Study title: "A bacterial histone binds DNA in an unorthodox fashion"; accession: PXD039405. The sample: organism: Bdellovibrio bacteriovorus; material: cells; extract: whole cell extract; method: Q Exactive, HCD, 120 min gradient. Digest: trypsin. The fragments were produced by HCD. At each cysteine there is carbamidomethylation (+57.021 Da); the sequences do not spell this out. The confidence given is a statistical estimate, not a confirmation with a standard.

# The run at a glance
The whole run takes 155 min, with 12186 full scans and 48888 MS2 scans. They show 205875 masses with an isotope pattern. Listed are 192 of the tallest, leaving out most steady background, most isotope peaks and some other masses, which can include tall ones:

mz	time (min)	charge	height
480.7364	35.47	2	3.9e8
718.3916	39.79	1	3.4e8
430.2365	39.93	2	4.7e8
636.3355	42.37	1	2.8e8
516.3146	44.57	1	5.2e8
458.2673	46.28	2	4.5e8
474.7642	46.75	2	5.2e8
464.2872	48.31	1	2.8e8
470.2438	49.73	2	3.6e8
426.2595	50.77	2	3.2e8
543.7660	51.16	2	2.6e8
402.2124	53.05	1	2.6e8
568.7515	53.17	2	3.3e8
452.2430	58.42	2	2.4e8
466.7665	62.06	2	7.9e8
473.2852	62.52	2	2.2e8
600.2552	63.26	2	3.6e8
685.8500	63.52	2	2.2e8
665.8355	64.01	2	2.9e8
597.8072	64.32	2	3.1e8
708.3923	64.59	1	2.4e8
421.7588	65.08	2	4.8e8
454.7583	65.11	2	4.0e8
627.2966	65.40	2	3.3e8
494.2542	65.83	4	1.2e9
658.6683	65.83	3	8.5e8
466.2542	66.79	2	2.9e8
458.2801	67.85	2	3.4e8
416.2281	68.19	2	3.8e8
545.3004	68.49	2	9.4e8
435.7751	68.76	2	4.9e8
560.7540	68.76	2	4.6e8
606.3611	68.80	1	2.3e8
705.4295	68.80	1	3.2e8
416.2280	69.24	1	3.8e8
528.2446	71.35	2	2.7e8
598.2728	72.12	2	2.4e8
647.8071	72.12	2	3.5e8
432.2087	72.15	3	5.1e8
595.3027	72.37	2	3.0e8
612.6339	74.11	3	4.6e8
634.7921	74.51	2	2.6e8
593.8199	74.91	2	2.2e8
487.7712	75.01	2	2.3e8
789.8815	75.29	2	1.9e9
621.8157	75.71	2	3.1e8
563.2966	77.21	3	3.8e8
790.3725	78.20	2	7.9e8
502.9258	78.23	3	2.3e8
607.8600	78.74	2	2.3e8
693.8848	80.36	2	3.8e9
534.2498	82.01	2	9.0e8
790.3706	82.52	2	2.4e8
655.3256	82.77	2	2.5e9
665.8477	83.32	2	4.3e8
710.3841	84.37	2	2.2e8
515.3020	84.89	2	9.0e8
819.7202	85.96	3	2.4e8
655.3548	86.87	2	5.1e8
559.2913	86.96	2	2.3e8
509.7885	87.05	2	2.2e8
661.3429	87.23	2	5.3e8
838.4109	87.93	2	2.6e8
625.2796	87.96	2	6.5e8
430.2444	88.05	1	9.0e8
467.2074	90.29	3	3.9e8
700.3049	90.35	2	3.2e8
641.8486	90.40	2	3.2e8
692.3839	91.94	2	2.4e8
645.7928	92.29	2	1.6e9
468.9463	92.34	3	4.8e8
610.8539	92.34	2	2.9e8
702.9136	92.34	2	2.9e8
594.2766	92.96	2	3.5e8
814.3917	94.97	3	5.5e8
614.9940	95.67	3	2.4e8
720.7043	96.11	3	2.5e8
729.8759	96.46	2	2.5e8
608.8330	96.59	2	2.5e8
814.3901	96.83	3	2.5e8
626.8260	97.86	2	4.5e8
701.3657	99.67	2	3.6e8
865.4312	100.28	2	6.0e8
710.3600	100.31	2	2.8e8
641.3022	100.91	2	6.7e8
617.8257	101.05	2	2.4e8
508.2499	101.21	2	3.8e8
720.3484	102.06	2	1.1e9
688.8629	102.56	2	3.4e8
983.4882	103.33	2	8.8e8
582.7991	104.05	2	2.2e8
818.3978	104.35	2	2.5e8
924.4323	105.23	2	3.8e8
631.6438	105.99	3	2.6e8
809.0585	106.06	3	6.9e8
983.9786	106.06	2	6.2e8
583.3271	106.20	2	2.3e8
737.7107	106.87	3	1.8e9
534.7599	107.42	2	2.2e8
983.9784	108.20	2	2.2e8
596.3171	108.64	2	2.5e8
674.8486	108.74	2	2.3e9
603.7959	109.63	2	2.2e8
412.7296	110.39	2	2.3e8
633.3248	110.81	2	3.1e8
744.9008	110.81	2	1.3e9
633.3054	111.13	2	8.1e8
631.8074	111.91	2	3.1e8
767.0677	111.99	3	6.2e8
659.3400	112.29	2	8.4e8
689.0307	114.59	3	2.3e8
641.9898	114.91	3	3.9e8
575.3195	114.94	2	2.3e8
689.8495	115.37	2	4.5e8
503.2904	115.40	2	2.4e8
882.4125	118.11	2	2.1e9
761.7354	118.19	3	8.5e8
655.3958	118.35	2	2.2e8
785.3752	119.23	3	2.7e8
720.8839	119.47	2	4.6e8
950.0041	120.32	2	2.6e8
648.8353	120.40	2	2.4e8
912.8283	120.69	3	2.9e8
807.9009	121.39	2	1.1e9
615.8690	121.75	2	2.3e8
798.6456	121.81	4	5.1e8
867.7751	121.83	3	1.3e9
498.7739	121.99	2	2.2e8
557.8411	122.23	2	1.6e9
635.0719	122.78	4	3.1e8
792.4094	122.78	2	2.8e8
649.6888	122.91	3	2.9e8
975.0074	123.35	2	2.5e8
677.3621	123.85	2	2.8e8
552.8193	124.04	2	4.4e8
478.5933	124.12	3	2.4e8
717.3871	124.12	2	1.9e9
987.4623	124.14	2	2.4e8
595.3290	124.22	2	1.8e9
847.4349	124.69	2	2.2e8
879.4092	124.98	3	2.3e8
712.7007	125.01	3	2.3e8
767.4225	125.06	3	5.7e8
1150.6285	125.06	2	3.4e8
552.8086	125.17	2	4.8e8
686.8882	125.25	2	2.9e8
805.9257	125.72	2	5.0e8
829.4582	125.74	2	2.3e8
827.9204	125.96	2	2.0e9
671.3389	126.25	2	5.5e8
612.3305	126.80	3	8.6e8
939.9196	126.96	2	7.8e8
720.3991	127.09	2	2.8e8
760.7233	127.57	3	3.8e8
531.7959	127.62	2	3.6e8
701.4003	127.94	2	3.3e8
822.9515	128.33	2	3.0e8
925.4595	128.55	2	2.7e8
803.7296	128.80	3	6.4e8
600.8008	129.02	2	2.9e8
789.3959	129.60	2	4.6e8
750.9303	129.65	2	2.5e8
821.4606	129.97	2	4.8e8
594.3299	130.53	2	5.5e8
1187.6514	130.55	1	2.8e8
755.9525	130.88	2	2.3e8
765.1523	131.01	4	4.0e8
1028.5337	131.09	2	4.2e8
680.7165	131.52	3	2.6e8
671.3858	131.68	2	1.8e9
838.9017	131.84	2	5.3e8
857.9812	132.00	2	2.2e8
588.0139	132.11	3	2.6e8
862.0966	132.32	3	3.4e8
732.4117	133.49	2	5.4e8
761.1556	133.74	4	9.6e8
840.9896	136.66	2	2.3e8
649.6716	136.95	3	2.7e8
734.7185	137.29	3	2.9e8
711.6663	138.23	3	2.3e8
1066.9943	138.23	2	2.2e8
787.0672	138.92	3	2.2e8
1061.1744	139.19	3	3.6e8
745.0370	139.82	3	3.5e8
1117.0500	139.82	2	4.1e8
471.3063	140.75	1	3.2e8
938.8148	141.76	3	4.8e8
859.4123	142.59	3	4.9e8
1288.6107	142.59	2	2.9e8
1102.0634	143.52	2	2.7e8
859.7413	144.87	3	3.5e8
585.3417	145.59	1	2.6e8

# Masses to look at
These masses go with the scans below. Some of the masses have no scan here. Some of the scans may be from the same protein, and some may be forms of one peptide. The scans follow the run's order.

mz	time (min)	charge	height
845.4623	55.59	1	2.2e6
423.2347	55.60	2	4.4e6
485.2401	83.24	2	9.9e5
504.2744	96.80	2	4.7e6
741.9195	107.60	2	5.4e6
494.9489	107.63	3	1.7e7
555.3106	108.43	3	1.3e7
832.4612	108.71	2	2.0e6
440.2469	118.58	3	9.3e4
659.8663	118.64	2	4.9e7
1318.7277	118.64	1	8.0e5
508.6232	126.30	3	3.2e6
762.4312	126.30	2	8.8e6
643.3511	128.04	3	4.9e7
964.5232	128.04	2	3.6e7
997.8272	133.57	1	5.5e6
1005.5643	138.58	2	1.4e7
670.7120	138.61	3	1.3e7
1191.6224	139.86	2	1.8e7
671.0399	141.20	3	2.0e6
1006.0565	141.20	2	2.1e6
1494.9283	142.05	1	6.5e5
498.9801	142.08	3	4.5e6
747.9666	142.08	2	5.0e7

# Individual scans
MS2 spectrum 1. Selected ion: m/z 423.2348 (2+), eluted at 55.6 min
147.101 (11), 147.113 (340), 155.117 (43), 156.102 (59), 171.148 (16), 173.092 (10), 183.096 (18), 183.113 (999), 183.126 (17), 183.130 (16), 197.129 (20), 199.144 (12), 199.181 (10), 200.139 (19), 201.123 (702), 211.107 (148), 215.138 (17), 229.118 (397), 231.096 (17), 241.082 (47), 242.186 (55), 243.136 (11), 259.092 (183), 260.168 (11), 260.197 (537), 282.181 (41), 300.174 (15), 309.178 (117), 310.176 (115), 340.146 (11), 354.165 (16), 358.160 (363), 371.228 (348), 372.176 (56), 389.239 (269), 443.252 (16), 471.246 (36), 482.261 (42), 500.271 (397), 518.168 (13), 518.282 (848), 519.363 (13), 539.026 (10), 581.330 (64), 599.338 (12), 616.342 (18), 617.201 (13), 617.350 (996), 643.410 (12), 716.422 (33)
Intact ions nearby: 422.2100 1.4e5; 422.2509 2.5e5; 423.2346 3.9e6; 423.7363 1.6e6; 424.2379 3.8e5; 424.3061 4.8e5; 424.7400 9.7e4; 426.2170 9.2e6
Peak identities: 147.113 y1+ +K | 260.197 y2+ +L | 389.239 y3+ +E | 518.282 y4+ +E | 617.350 y5+ +V | 309.178 y5++ | 716.422 y6+ +V | 229.118 b2+ +EV | 242.186 y2-H2O+ | 371.228 y3-H2O+ | 500.271 y4-H2O+ | 599.338 y5-H2O+ | 300.174 y5-H2O++ | 211.107 b2-H2O+ | 310.176 b3-H2O+ | 201.123 a2+ | 171.148 internal VV-CO | 199.144 internal VV | 215.138 internal EL-CO | 231.096 internal EE-CO | 241.082 internal EE-H2O | 243.136 internal EL | 259.092 internal EE | 354.165 internal EEL-H2O | 358.160 internal VEE | 372.176 internal EEL | 471.246 internal VEEL
ID: EVVEELK, 0.99
From: enoyl-CoA hydratase (Bd1836, Q6MM12)

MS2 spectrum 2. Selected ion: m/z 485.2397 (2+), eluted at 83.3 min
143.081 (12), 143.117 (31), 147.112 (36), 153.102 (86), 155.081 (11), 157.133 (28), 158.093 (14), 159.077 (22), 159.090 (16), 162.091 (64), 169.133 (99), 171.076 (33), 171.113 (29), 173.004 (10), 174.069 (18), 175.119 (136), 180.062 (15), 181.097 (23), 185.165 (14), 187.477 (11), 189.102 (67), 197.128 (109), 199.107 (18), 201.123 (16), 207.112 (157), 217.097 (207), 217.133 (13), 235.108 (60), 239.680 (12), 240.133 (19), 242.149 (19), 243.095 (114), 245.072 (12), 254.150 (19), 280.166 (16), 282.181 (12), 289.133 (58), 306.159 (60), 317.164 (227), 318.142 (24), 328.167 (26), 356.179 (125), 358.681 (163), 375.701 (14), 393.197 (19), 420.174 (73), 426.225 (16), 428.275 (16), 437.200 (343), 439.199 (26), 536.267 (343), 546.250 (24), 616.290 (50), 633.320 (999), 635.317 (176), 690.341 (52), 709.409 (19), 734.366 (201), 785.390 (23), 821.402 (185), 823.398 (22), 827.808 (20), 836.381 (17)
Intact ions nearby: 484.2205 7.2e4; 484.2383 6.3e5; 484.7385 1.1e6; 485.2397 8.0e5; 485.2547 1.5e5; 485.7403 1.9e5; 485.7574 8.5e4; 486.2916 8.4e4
Peak identities: 175.119 y1+ +R | 306.159 y2+ +M | 437.200 y3+ +M | 536.267 y4+ +V | 633.320 y5+ +P | 317.164 y5++ | 734.366 y6+ +T | 821.402 y7+ +S | 235.108 b2+ +FS | 158.093 y1-NH3+ | 289.133 y2-NH3+ | 420.174 y3-NH3+ | 616.290 y5-NH3+ | 358.681 y6-H2O++ | 217.097 b2-H2O+ | 318.142 b3-H2O+ | 207.112 a2+ | 169.133 internal PV-CO | 171.113 internal TP-CO | 181.097 internal TP-H2O | 197.128 internal PV | 199.107 internal TP | 328.167 internal PVM
ID: FSTPVMMR selected as M+1, 0.99
From: enoyl-CoA hydratase (Bd1836, Q6MM12)

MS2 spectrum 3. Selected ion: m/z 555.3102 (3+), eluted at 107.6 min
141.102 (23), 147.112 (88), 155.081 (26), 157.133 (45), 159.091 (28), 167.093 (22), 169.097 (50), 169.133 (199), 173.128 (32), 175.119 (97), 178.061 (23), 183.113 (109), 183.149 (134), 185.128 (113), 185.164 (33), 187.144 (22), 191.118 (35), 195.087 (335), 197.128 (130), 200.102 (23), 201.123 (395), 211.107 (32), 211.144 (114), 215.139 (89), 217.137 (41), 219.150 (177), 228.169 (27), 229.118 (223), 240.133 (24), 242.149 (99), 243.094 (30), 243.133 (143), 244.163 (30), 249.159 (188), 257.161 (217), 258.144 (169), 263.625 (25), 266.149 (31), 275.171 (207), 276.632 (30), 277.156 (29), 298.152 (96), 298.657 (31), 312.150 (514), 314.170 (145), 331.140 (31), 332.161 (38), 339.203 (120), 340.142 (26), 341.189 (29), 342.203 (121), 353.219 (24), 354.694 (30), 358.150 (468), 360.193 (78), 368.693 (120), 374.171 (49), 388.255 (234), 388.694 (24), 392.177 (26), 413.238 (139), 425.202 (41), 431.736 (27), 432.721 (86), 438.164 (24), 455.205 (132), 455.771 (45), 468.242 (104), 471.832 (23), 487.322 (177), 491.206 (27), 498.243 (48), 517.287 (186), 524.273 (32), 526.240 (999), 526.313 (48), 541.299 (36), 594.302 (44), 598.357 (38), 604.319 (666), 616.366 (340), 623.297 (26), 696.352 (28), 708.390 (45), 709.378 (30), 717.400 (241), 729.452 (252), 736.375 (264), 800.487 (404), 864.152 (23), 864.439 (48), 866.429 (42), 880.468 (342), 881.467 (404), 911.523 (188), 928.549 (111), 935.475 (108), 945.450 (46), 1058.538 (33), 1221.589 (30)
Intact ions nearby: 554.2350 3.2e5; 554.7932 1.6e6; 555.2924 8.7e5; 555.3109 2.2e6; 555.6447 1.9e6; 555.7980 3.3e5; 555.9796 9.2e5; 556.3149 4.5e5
Peak identities: 147.112 y1+ +K | 275.171 y2+ +Q | 388.255 y3+ +I | 487.322 y4+ +V | 244.163 y4++ | 616.366 y5+ +E | 729.452 y6+ +L | 800.487 y7+ +A | 928.549 y8+ +Q | 195.087 b2+ +GH | 358.150 b3+ +Y | 455.205 b4+ +P | 526.240 b5+ +A | 263.625 b5++ | 623.297 b6+ +P | 312.150 b6++ | 736.375 b7+ +L | 368.693 b7++ | 864.439 b8+ +Q | 432.721 b8++ | 935.475 b9+ +A | 468.242 b9++ | 257.161 y2-H2O+ | 258.144 y2-NH3+ | 598.357 y5-H2O+ | 911.523 y8-NH3+ | 455.771 y8-H2O++ | 340.142 b3-H2O+ | 167.093 a2+ | 498.243 a5+ | 141.102 internal PA-CO | 157.133 internal AL-CO | 169.097 internal PA | 183.149 internal PL-CO | 185.128 internal AL | 200.102 internal QA | 211.144 internal PL | 215.139 internal LE-CO | 242.149 internal LQ | 243.133 internal LE | 266.149 internal PAP | 314.170 internal ALE | 332.161 internal YPA | 339.203 internal PLQ | 342.203 internal LEV | 413.238 internal ALEV
ID: GHYPAPLQALEVIQK, 0.99
From: enoyl-CoA hydratase (Bd1836, Q6MM12)
Probably co-isolated: EVYLSGWVR (2+, m/z 554.79): 175.119 y1+ | 229.118 b2+ | 517.287 y4+ | 604.319 y5+ | 717.400 y6+ | 880.468 y7+

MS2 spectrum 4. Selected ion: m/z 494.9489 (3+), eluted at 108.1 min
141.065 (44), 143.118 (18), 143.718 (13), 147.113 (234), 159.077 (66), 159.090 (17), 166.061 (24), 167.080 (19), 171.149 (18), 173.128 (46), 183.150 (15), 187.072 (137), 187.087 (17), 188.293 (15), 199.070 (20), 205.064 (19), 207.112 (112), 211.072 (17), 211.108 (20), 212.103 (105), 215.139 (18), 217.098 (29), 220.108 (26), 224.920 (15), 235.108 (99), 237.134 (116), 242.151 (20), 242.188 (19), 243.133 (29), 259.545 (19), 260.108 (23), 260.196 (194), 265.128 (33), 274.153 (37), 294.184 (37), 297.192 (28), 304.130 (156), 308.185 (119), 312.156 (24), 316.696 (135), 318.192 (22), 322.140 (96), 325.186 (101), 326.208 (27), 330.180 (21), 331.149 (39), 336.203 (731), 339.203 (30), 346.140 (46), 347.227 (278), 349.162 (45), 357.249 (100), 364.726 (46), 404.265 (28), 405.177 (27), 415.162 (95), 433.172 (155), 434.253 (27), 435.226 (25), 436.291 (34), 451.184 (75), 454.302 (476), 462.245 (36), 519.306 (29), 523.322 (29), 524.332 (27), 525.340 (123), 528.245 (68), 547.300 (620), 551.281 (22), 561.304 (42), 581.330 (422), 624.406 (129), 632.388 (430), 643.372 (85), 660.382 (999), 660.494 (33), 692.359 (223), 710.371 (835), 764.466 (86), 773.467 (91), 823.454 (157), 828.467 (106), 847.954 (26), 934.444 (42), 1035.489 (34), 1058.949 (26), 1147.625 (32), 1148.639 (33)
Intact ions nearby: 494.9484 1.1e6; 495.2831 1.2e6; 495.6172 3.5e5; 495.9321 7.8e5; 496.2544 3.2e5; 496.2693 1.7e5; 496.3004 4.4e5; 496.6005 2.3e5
Peak identities: 147.113 y1+ +K | 260.196 y2+ +L | 347.227 y3+ +S | 581.330 y5+ +SF | 710.371 y6+ +E | 823.454 y7+ +L | 1147.625 y10+ +PNL | 336.203 b3+ +VVH | 547.300 b5+ +PN | 274.153 b5++ | 660.382 b6+ +L | 773.467 b7+ +L | 242.188 y2-H2O+ | 692.359 y6-H2O+ | 318.192 b3-H2O+ | 171.149 a2+ | 519.306 a5+ | 632.388 a6+ | 207.112 internal SF-CO | 212.103 internal PN | 215.139 internal LE-CO | 217.098 internal SF-H2O | 235.108 internal SF | 237.134 internal VH | 243.133 internal LE | 304.130 internal SFS-H2O | 322.140 internal SFS | 325.186 internal PNL | 349.162 internal HPN | 435.226 internal SFSL | 451.184 internal ESFS | 462.245 internal HPNL | 1148.639 y10+ isotope
ID: VVHPNLLESFSLK, 0.98
From: enoyl-CoA hydratase (Bd1836, Q6MM12)

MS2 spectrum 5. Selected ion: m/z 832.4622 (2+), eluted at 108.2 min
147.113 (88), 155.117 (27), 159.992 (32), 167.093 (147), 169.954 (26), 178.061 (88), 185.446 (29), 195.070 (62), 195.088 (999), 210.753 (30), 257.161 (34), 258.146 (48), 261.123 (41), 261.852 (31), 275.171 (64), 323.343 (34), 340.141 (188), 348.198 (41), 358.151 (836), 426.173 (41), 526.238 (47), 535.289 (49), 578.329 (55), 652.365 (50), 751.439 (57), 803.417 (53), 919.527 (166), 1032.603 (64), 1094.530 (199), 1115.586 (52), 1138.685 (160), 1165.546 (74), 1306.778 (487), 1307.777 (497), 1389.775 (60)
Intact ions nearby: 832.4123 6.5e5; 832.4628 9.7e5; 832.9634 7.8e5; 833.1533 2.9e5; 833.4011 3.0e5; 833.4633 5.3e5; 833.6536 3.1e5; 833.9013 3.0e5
The same neutral mass as scan 3, at another charge. Shared peaks include scan 3's b2+, b3+, b5+, y1+ and y2+.
Peak identities: 147.113 y1+ +K | 275.171 y2+ +Q | 1138.685 y10+ | 1306.778 y12+ +PA | 195.088 b2+ +GH | 358.151 b3+ +Y | 526.238 b5+ +PA | 257.161 y2-H2O+ | 258.146 y2-NH3+ | 340.141 b3-H2O+ | 167.093 a2+ | 261.123 internal YP | 578.329 internal PAPLQA | 652.365 internal PLQALE | 1307.777 y12+ isotope
ID: GHYPAPLQALEVIQK, 0.90
From: enoyl-CoA hydratase (Bd1836, Q6MM12)

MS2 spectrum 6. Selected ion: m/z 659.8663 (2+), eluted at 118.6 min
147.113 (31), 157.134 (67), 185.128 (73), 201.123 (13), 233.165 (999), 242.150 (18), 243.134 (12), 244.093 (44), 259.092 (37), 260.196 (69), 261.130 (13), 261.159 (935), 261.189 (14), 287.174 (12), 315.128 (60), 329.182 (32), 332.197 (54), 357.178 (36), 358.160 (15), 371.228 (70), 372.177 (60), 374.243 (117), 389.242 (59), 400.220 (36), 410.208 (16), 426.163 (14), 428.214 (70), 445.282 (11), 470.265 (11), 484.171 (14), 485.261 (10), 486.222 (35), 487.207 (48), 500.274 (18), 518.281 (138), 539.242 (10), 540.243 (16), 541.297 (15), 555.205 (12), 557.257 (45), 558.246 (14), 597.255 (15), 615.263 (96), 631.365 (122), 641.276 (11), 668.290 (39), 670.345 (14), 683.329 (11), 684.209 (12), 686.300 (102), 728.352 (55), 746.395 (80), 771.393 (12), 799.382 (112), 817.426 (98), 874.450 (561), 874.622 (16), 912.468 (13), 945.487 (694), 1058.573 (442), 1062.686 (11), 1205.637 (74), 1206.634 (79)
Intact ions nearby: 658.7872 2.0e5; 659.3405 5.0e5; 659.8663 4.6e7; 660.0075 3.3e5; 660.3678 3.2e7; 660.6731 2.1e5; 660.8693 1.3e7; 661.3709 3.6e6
Peak identities: 147.113 y1+ +K | 260.196 y2+ +I | 389.242 y3+ +E | 518.281 y4+ +E | 631.365 y5+ +I | 746.395 y6+ +D | 817.426 y7+ +A | 874.450 y8+ +G | 945.487 y9+ +A | 1058.573 y10+ +I | 1205.637 y11+ +F | 261.159 b2+ +IF | 374.243 b3+ +I | 445.282 b4+ +A | 371.228 y3-H2O+ | 500.274 y4-H2O+ | 233.165 a2+ | 157.134 internal IA-CO | 185.128 internal IA | 242.150 internal IAG | 243.134 internal IE | 244.093 internal GAD | 259.092 internal EE | 315.128 internal AGAD | 332.197 internal FIA | 357.178 internal GADI | 358.160 internal DIE | 372.177 internal IEE | 485.261 internal IEEI | 1206.634 y11+ isotope
ID: IFIAGADIEEIK, 0.99
From: enoyl-CoA hydratase (Bd1836, Q6MM12)

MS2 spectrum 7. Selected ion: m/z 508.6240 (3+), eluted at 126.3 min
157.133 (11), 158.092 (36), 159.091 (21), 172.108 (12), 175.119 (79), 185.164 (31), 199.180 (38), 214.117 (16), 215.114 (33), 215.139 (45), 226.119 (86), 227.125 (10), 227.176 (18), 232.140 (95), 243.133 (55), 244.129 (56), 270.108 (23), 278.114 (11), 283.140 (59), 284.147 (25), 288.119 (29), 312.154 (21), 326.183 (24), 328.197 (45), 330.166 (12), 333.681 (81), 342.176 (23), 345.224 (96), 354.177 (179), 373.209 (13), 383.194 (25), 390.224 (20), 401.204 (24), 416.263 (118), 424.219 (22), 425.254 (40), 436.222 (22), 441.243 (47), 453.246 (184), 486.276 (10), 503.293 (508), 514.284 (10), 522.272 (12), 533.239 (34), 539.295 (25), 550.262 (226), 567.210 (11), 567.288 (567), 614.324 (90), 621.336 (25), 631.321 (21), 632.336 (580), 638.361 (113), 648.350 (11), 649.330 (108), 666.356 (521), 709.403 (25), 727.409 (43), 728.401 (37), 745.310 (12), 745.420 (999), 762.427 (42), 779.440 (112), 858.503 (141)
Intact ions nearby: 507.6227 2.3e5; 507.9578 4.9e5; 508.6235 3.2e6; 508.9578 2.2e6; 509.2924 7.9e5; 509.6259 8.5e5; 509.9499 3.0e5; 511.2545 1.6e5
Peak identities: 175.119 y1+ +R | 232.140 y2+ +G | 345.224 y3+ +L | 416.263 y4+ +A | 503.293 y5+ +S | 632.336 y6+ +E | 745.420 y7+ +L | 858.503 y8+ +I | 226.119 b2+ +PQ | 283.140 b3+ +G | 354.177 b4+ +A | 453.246 b5+ +V | 567.288 b6+ +N | 666.356 b7+ +V | 779.440 b8+ +I | 158.092 y1-NH3+ | 215.114 y2-NH3+ | 328.197 y3-NH3+ | 614.324 y6-H2O+ | 727.409 y7-H2O+ | 436.222 b5-NH3+ | 550.262 b6-NH3+ | 648.350 b7-H2O+ | 649.330 b7-NH3+ | 326.183 a4+ | 539.295 a6+ | 638.361 a7+ | 762.427 p++ | 199.180 internal IL-CO | 214.117 internal VN | 215.139 internal LE-CO | 227.176 internal IL | 243.133 internal LE | 270.108 internal ESA-H2O | 288.119 internal ESA | 312.154 internal LES-H2O | 330.166 internal LES | 342.176 internal GAVN | 401.204 internal LESA
ID: PQGAVNVILESALGR, 0.99
From: enoyl-CoA hydratase (Bd1836, Q6MM12)

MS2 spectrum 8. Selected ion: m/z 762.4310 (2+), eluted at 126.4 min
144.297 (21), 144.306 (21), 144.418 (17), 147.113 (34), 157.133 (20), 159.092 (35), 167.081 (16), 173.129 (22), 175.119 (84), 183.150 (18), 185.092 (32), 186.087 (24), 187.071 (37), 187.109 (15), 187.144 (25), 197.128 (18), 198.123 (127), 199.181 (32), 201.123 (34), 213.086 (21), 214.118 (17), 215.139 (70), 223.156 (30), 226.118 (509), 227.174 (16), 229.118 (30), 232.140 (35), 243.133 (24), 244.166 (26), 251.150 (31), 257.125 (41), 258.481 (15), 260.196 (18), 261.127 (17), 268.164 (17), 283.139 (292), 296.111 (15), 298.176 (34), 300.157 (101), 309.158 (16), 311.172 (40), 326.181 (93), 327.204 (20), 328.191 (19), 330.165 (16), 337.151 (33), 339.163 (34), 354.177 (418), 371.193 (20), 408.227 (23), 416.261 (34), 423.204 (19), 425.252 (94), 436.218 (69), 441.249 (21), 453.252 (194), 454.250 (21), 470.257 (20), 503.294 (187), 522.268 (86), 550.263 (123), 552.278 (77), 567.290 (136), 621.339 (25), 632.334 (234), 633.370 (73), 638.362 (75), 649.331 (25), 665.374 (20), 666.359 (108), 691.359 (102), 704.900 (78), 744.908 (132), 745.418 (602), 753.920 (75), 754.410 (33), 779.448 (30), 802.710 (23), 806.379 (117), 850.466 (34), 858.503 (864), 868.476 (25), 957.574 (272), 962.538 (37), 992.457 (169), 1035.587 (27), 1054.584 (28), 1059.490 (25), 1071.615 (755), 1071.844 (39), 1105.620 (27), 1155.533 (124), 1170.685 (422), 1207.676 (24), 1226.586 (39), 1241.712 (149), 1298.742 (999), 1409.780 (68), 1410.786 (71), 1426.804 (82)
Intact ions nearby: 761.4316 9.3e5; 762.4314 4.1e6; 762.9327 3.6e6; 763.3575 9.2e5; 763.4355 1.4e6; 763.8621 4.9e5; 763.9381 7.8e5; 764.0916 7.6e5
Same neutral mass as scan 7, in a different charge state and at about the same time. Recurring here: scan 7's b8+, y1+, y2+, y4+, y5+, y6+, y7+ and y8+.
Peak identities: 175.119 y1+ +R | 232.140 y2+ +G | 416.261 y4+ +AL | 503.294 y5+ +S | 632.334 y6+ +E | 745.418 y7+ +L | 858.503 y8+ +I | 957.574 y9+ +V | 1071.615 y10+ +N | 1170.685 y11+ +V | 1241.712 y12+ +A | 1298.742 y13+ +G | 1426.804 y14+ +Q | 226.118 b2+ +PQ | 283.139 b3+ +G | 354.177 b4+ +A | 567.290 b6+ +VN | 666.359 b7+ +V | 779.448 b8+ +I | 1054.584 y10-NH3+ | 1409.780 y14-NH3+ | 704.900 y14-H2O++ | 337.151 b4-NH3+ | 436.218 b5-NH3+ | 550.263 b6-NH3+ | 649.331 b7-NH3+ | 198.123 a2+ | 326.181 a4+ | 638.362 a7+ | 753.920 p-NH3++ | 186.087 internal QG | 199.181 internal IL-CO | 214.118 internal VN | 215.139 internal LE-CO | 227.174 internal IL | 243.133 internal LE | 257.125 internal QGA | 327.204 internal NVI | 330.165 internal LES | 1410.786 y14-NH3+ isotope
ID: PQGAVNVILESALGR, 0.99
From: enoyl-CoA hydratase (Bd1836, Q6MM12)

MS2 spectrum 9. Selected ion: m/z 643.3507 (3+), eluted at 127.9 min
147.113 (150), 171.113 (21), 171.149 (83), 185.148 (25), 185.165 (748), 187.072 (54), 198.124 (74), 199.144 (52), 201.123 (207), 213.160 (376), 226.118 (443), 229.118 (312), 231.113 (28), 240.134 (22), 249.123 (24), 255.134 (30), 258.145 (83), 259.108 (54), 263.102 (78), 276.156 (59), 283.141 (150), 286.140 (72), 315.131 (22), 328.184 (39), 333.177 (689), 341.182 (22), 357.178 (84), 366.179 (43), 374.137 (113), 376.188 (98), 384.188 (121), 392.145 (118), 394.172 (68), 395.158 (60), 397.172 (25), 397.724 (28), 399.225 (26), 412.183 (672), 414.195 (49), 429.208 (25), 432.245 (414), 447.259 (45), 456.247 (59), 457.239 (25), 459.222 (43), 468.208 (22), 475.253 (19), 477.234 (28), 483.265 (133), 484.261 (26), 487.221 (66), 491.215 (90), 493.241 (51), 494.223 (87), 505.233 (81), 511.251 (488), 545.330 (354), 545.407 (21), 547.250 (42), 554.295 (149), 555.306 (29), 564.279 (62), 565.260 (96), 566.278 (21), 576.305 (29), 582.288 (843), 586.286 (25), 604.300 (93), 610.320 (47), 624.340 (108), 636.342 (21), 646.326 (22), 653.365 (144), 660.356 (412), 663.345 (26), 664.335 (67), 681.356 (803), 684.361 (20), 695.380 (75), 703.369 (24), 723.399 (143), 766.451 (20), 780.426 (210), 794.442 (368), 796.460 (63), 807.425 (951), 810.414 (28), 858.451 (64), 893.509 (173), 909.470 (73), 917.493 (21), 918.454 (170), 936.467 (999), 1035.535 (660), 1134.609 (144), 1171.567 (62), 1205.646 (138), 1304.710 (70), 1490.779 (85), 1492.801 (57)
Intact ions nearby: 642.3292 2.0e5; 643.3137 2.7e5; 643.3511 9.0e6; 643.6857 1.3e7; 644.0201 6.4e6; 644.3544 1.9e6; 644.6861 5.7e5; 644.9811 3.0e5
Peak identities: 147.113 y1+ +K | 276.156 y2+ +E | 333.177 y3+ +G | 432.245 y4+ +V | 545.330 y5+ +L | 660.356 y6+ +D | 807.425 y7+ +F | 936.467 y8+ +E | 1035.535 y9+ +V | 1134.609 y10+ +V | 1205.646 y11+ +A | 1304.710 y12+ +V | 1490.779 y14+ +GE | 858.451 y16++ +PQ | 213.160 b2+ +IV | 624.340 b6+ | 723.399 b7+ +V | 794.442 b8+ +A | 893.509 b9+ +V | 258.145 y2-H2O+ | 918.454 y8-H2O+ | 185.165 a2+ | 766.451 a8+ | 171.113 internal VA | 171.149 internal VV-CO | 187.072 internal GE | 198.124 internal PQ-CO | 199.144 internal VV | 201.123 internal EV-CO | 226.118 internal PQ | 229.118 internal EV | 263.102 internal FD | 283.141 internal PQG | 286.140 internal GEV | 315.131 internal QGE | 328.184 internal VVE | 357.178 internal GEVA | 374.137 internal EFD-H2O | 376.188 internal VEF | 392.145 internal EFD | 399.225 internal EVAV | 412.183 internal PQGE | 414.195 internal QGEV | 475.253 internal VVEF | 491.215 internal VEFD | 505.233 internal EFDL | 511.251 internal PQGEV | 582.288 internal PQGEVA
ID: IVPQGEVAVVEFDLVGEK, 0.60; IVPQGDIAVVEFDLVGEK, 0.35
The evidence is split between these peptides.
From: enoyl-CoA hydratase (Bd1836, Q6MM12), if the peptide is right

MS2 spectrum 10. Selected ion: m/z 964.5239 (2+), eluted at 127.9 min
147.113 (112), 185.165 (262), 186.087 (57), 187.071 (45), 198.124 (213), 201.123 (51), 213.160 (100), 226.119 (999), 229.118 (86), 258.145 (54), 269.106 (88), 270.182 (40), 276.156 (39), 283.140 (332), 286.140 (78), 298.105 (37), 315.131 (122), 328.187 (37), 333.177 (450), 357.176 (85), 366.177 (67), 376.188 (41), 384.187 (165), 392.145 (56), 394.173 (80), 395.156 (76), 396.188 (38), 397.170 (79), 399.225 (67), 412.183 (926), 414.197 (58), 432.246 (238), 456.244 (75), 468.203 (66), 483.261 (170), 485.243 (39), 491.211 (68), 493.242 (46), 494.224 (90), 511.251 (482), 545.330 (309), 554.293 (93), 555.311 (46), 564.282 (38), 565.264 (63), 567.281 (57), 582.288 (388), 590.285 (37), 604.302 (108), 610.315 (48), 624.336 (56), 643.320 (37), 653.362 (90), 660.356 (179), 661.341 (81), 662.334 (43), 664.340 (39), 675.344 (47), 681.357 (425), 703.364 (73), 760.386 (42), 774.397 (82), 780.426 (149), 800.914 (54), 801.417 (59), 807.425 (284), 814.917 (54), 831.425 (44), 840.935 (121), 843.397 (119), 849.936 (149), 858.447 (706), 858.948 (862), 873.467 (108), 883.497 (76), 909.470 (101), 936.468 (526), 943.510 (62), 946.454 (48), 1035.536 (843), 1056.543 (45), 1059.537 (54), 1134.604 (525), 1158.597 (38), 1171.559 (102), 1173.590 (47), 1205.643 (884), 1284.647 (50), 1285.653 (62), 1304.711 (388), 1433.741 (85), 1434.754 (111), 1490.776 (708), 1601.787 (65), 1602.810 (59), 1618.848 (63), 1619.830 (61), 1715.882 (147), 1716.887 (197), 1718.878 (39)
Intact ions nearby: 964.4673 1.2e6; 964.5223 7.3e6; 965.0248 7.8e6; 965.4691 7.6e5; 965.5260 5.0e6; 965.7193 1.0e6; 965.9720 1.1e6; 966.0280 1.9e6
Peak identities: 147.113 y1+ +K | 276.156 y2+ +E | 333.177 y3+ +G | 432.246 y4+ +V | 545.330 y5+ +L | 660.356 y6+ +D | 807.425 y7+ +F | 936.468 y8+ +E | 1035.536 y9+ +V | 1134.604 y10+ +V | 1205.643 y11+ +A | 1304.711 y12+ +V | 1433.741 y13+ +E | 1490.776 y14+ +G | 1618.848 y15+ +Q | 1715.882 y16+ +P | 858.447 y16++ | 213.160 b2+ +IV | 624.336 b6+ | 258.145 y2-H2O+ | 800.914 y15-H2O++ | 849.936 y16-NH3++ | 185.165 a2+ | 186.087 internal QG | 187.071 internal GE | 198.124 internal PQ-CO | 201.123 internal EV-CO | 226.119 internal PQ | 229.118 internal EV | 270.182 internal VAV | 283.140 internal PQG | 286.140 internal GEV | 315.131 internal QGE | 328.187 internal VVE | 357.176 internal GEVA | 376.188 internal VEF | 392.145 internal EFD | 399.225 internal EVAV | 412.183 internal PQGE | 414.197 internal QGEV | 491.211 internal VEFD | 511.251 internal PQGEV | 582.288 internal PQGEVA | 801.417 y15-H2O++ isotope | 858.948 y16++ isotope | 1434.754 y13+ isotope | 1716.887 y16+ isotope
ID: IVPQGEVAVVEFDLVGEK, 0.98
From: enoyl-CoA hydratase (Bd1836, Q6MM12)

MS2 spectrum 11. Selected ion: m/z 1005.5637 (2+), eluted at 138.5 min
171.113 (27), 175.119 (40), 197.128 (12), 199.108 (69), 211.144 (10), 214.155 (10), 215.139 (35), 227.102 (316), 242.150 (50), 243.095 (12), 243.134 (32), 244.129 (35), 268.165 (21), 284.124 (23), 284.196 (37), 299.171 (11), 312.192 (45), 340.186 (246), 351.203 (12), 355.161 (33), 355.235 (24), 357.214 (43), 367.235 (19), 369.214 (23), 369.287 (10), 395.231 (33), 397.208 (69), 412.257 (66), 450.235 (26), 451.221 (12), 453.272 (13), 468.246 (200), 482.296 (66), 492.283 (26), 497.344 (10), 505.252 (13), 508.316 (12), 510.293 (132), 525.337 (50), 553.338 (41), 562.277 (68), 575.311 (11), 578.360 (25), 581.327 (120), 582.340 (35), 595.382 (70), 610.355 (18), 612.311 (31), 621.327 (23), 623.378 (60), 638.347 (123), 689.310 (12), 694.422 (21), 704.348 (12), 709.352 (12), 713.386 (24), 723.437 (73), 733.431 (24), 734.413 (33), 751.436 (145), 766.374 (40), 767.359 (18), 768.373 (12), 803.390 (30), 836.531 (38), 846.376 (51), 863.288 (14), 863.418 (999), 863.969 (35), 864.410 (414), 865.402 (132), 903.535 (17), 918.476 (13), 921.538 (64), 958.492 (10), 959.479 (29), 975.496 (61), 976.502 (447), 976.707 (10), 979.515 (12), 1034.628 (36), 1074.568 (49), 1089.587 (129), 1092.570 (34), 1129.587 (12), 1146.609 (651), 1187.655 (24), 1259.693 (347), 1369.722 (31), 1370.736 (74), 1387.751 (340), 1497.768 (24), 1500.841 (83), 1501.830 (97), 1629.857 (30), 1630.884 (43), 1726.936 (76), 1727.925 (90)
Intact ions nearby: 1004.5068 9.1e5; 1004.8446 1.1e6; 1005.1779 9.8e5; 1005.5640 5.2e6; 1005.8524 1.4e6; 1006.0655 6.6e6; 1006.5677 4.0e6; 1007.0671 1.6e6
Peak identities: 175.119 y1+ +R | 505.252 y4+ +GCI | 562.277 y5+ +G | 709.352 y6+ +F | 766.374 y7+ +G | 863.418 y8+ +P | 976.502 y9+ +L | 1089.587 y10+ +I | 1146.609 y11+ +G | 1259.693 y12+ +L | 1387.751 y13+ +Q | 1500.841 y14+ +I | 1726.936 y16+ +PE | 863.969 y16++ | 171.113 b2+ +IG | 284.196 b3+ +L | 510.293 b5+ +PE | 623.378 b6+ +I | 751.436 b7+ +Q | 921.538 b9+ +LG | 1034.628 b10+ +I | 959.479 y9-NH3+ | 1129.587 y11-NH3+ | 1370.736 y13-NH3+ | 492.283 b5-H2O+ | 733.431 b7-H2O+ | 734.413 b7-NH3+ | 903.535 b9-H2O+ | 482.296 a5+ | 595.382 a6+ | 723.437 a7+ | 199.108 internal PE-CO | 211.144 internal LP | 214.155 internal IQ-CO | 215.139 internal EI-CO | 227.102 internal PE | 242.150 internal IQ | 243.134 internal EI | 268.165 internal GLP | 299.171 internal QLG | 340.186 internal LPE | 355.235 internal IQL | 397.208 internal GLPE | 412.257 internal IQLG | 453.272 internal LPEI | 468.246 internal PEIQ | 581.327 internal PEIQL | 638.347 internal PEIQLG | 1727.925 y16+ isotope
ID: IGLPEIQLGILPGFGGCIR, 0.99
From: enoyl-CoA hydratase (Bd1836, Q6MM12)

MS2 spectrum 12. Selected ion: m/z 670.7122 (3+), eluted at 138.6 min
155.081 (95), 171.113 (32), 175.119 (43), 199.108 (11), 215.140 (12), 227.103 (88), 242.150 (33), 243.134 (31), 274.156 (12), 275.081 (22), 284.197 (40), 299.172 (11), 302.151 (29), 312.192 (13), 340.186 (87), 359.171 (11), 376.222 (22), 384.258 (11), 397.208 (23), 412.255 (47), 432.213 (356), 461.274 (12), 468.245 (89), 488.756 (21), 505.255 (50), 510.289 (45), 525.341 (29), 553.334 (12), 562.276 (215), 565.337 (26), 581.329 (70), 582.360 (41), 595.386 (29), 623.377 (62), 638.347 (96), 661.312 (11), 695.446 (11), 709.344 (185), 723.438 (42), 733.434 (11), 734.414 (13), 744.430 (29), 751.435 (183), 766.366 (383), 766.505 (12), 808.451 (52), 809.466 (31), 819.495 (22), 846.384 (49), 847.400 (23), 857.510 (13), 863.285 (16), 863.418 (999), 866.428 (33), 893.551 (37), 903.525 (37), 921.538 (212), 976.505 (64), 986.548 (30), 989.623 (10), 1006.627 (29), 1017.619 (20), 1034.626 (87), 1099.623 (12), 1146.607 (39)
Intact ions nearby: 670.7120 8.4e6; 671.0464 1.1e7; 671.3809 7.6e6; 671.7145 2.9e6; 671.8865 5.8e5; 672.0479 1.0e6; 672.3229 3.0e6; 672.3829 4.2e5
Same neutral mass as scan 11, at another charge and at about the same time. Shared peaks include that scan's y1+, y4+, y5+, y6+, y7+, y8+, y9+ and y11+.
Peak identities: 175.119 y1+ +R | 505.255 y4+ +GCI | 562.276 y5+ +G | 709.344 y6+ +F | 766.366 y7+ +G | 863.418 y8+ +P | 432.213 y8++ | 976.505 y9+ +L | 488.756 y9++ | 1146.607 y11+ +GI | 171.113 b2+ +IG | 284.197 b3+ +L | 510.289 b5+ +PE | 623.377 b6+ +I | 751.435 b7+ +Q | 921.538 b9+ +LG | 1034.626 b10+ +I | 846.384 y8-NH3+ | 734.414 b7-NH3+ | 903.525 b9-H2O+ | 723.438 a7+ | 1006.627 a10+ | 155.081 internal PG | 199.108 internal PE-CO | 215.140 internal EI-CO | 227.103 internal PE | 242.150 internal IQ | 243.134 internal EI | 275.081 internal GGC | 299.172 internal QLG | 302.151 internal PGF | 340.186 internal LPE | 359.171 internal PGFG | 397.208 internal GLPE | 412.255 internal IQLG | 468.245 internal PEIQ | 581.329 internal PEIQL | 638.347 internal PEIQLG
ID: IGLPEIQLGILPGFGGCIR, 0.99
From: enoyl-CoA hydratase (Bd1836, Q6MM12)

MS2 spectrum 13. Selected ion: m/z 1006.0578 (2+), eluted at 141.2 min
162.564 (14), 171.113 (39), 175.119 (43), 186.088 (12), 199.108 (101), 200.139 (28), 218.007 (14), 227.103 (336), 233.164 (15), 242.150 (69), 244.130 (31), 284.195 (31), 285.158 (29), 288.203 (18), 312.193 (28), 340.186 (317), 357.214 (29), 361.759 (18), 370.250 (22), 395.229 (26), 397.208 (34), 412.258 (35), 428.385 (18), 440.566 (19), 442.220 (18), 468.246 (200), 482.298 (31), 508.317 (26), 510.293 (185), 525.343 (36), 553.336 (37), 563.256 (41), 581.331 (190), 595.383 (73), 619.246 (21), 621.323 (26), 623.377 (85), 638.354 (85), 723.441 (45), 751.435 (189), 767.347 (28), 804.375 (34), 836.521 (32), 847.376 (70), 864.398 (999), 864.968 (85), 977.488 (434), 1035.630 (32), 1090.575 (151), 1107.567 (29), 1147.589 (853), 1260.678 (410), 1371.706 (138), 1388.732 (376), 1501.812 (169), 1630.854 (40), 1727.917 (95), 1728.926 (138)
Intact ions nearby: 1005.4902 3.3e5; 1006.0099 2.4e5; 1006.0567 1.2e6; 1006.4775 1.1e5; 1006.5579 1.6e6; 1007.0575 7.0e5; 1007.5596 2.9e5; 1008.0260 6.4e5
Peak identities: -
ID: no confident match

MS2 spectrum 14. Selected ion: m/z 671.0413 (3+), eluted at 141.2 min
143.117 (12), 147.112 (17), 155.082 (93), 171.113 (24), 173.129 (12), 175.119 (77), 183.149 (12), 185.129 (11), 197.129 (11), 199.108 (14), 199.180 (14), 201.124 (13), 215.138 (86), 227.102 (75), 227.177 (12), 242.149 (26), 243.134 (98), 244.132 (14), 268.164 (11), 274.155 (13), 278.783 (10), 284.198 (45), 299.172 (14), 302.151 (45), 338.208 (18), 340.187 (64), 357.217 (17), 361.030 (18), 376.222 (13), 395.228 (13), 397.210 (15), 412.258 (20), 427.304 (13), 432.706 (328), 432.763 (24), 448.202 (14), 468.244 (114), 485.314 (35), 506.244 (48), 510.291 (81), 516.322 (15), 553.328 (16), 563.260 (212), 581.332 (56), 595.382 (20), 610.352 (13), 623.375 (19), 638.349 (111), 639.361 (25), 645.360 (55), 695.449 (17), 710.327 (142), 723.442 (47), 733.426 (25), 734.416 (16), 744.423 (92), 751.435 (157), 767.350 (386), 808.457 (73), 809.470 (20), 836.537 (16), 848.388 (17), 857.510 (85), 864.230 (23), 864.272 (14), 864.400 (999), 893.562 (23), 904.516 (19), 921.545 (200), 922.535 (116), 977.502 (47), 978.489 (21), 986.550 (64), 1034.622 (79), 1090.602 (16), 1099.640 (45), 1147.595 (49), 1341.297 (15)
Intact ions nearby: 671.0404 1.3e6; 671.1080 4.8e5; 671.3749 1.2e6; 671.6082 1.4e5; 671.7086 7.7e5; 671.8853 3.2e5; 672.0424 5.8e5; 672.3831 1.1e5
Peak identities: -
ID: unknown

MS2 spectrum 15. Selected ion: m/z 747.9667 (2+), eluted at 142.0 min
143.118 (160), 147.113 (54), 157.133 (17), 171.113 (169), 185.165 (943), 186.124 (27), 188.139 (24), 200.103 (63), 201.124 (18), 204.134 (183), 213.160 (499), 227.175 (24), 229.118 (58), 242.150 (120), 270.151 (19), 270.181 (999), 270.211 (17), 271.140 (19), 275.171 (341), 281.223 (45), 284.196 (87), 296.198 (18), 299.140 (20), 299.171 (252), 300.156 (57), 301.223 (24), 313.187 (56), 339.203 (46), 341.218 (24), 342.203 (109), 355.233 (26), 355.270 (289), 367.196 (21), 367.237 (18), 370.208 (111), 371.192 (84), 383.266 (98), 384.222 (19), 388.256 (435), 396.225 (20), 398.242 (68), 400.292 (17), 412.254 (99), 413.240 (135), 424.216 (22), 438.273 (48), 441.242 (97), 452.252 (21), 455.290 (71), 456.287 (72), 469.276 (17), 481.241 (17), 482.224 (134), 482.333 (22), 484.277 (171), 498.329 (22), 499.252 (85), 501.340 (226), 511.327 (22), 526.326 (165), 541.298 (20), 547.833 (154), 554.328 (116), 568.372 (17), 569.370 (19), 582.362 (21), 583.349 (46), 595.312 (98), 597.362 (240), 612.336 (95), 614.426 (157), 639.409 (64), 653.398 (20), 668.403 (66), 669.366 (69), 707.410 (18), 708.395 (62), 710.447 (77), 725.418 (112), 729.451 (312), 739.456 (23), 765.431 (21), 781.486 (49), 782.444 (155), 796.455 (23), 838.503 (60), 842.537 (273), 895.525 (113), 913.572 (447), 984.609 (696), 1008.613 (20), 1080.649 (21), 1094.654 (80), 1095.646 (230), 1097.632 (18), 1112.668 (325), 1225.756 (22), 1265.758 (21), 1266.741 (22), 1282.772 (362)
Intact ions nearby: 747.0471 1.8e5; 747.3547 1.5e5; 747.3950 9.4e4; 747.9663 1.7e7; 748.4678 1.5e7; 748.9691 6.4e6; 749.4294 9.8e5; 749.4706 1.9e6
Peak identities: 147.113 y1+ +K | 204.134 y2+ +G | 275.171 y3+ +A | 388.256 y4+ +L | 501.340 y5+ +I | 614.426 y6+ +I | 729.451 y7+ +D | 842.537 y8+ +L | 913.572 y9+ +A | 984.609 y10+ +A | 1112.668 y11+ +Q | 1225.756 y12+ +L | 1282.772 y13+ +G | 213.160 b2+ +VI | 270.181 b3+ +G | 383.266 b4+ +L | 511.327 b5+ +Q | 582.362 b6+ +A | 653.398 b7+ +A | 186.124 y2-H2O+ | 1094.654 y11-H2O+ | 1095.646 y11-NH3+ | 547.833 y11-H2O++ | 1265.758 y13-NH3+ | 185.165 a2+ | 355.270 a4+ | 739.456 p-NH3++ | 143.118 internal IG-CO | 171.113 internal IG | 200.103 internal QA | 201.124 internal LD-CO | 227.175 internal II | 229.118 internal LD | 242.150 internal LQ | 271.140 internal QAA | 284.196 internal IGL | 299.171 internal GLQ | 300.156 internal ALD | 313.187 internal LQA | 342.203 internal LDI | 355.233 internal ILAG | 370.208 internal GLQA | 371.192 internal AALD | 384.222 internal LQAA | 412.254 internal IGLQ | 413.240 internal ALDI | 455.290 internal LDII
ID: VIGLQAALDIILAGK, 0.99
From: enoyl-CoA hydratase (Bd1836, Q6MM12)

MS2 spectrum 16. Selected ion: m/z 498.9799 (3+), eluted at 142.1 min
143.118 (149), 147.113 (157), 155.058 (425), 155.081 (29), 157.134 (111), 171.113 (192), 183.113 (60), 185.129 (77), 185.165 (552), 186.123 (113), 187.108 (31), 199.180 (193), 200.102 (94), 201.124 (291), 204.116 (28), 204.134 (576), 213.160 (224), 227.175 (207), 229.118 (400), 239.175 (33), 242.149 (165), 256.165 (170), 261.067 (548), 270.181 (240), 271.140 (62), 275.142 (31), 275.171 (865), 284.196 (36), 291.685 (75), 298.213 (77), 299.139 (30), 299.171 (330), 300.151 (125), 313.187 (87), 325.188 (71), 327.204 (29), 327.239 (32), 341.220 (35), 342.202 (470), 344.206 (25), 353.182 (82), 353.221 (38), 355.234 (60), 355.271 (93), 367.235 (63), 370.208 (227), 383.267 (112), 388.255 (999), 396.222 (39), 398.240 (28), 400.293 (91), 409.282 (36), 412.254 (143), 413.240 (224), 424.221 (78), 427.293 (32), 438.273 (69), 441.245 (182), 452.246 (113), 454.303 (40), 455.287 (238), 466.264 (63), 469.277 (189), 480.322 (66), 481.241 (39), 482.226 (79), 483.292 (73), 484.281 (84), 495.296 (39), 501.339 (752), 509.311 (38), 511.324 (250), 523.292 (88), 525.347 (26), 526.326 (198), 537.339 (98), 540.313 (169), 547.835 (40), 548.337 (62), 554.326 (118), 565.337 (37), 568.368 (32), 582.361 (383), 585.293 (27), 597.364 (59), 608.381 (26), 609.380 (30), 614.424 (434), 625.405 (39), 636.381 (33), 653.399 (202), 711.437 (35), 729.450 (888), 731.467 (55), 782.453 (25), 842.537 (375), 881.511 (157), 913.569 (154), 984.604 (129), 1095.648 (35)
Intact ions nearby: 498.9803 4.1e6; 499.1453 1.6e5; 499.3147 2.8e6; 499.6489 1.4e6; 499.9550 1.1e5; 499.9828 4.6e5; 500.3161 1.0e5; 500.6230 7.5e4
Same neutral mass as scan 15, in a different charge state and at about the same time. Recurring here: scan 15's y3+, y4+, y5+, y6+, y7+, y8+, y9+ and y10+.
Peak identities: 147.113 y1+ +K | 204.134 y2+ +G | 275.171 y3+ +A | 388.255 y4+ +L | 501.339 y5+ +I | 614.424 y6+ +I | 729.450 y7+ +D | 842.537 y8+ +L | 913.569 y9+ +A | 984.604 y10+ +A | 213.160 b2+ +VI | 270.181 b3+ +G | 383.267 b4+ +L | 511.324 b5+ +Q | 582.361 b6+ +A | 653.399 b7+ +A | 881.511 b9+ +LD | 186.123 y2-H2O+ | 187.108 y2-NH3+ | 711.437 y7-H2O+ | 1095.648 y11-NH3+ | 547.835 y11-H2O++ | 565.337 b6-NH3+ | 185.165 a2+ | 355.271 a4+ | 625.405 a7+ | 143.118 internal IG-CO | 157.134 internal AL-CO | 171.113 internal IG | 185.129 internal AL | 199.180 internal II-CO | 200.102 internal QA | 201.124 internal LD-CO | 227.175 internal II | 229.118 internal LD | 242.149 internal LQ | 256.165 internal AAL | 271.140 internal QAA | 284.196 internal IGL | 298.213 internal ILA | 299.171 internal GLQ | 313.187 internal LQA | 342.202 internal LDI | 355.234 internal ILAG | 370.208 internal GLQA | 412.254 internal IGLQ | 413.240 internal ALDI | 455.287 internal LDII
ID: VIGLQAALDIILAGK, 0.99
From: enoyl-CoA hydratase (Bd1836, Q6MM12)

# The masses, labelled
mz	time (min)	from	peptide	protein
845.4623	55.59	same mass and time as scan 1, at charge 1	EVVEELK	enoyl-CoA hydratase (Q6MM12)
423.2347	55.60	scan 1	EVVEELK	enoyl-CoA hydratase (Q6MM12)
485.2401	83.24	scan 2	FSTPVMMR selected as M+1	enoyl-CoA hydratase (Q6MM12)
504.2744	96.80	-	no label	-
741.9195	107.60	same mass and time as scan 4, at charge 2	VVHPNLLESFSLK	enoyl-CoA hydratase (Q6MM12)
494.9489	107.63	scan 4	VVHPNLLESFSLK	enoyl-CoA hydratase (Q6MM12)
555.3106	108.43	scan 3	GHYPAPLQALEVIQK	enoyl-CoA hydratase (Q6MM12)
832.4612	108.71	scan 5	GHYPAPLQALEVIQK	enoyl-CoA hydratase (Q6MM12)
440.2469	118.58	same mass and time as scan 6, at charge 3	IFIAGADIEEIK	enoyl-CoA hydratase (Q6MM12)
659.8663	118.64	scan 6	IFIAGADIEEIK	enoyl-CoA hydratase (Q6MM12)
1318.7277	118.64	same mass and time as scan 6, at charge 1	IFIAGADIEEIK	enoyl-CoA hydratase (Q6MM12)
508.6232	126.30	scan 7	PQGAVNVILESALGR	enoyl-CoA hydratase (Q6MM12)
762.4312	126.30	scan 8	PQGAVNVILESALGR	enoyl-CoA hydratase (Q6MM12)
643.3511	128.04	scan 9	IVPQGEVAVVEFDLVGEK (uncertain)	enoyl-CoA hydratase (Q6MM12), if the peptide is right
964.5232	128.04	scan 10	IVPQGEVAVVEFDLVGEK	enoyl-CoA hydratase (Q6MM12)
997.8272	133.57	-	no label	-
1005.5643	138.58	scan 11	IGLPEIQLGILPGFGGCIR	enoyl-CoA hydratase (Q6MM12)
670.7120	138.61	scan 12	IGLPEIQLGILPGFGGCIR	enoyl-CoA hydratase (Q6MM12)
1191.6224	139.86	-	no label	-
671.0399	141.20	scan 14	no label	-
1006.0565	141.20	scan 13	no label	-
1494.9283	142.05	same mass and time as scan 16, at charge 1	VIGLQAALDIILAGK	enoyl-CoA hydratase (Q6MM12)
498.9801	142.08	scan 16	VIGLQAALDIILAGK	enoyl-CoA hydratase (Q6MM12)
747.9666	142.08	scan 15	VIGLQAALDIILAGK	enoyl-CoA hydratase (Q6MM12)

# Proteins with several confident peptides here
- Scans 1, 2, 3, 4, 5, 6, 7, 8, 10, 11, 12, 15 and 16: 9 peptides of enoyl-CoA hydratase (Bd1836, Q6MM12). These scans cover residues 9-26, 30-37, 40-46, 62-73, 134-152, 156-170, 186-198, 217-231 and 248-262 of its 717 residues. Scan 9 may belong here too.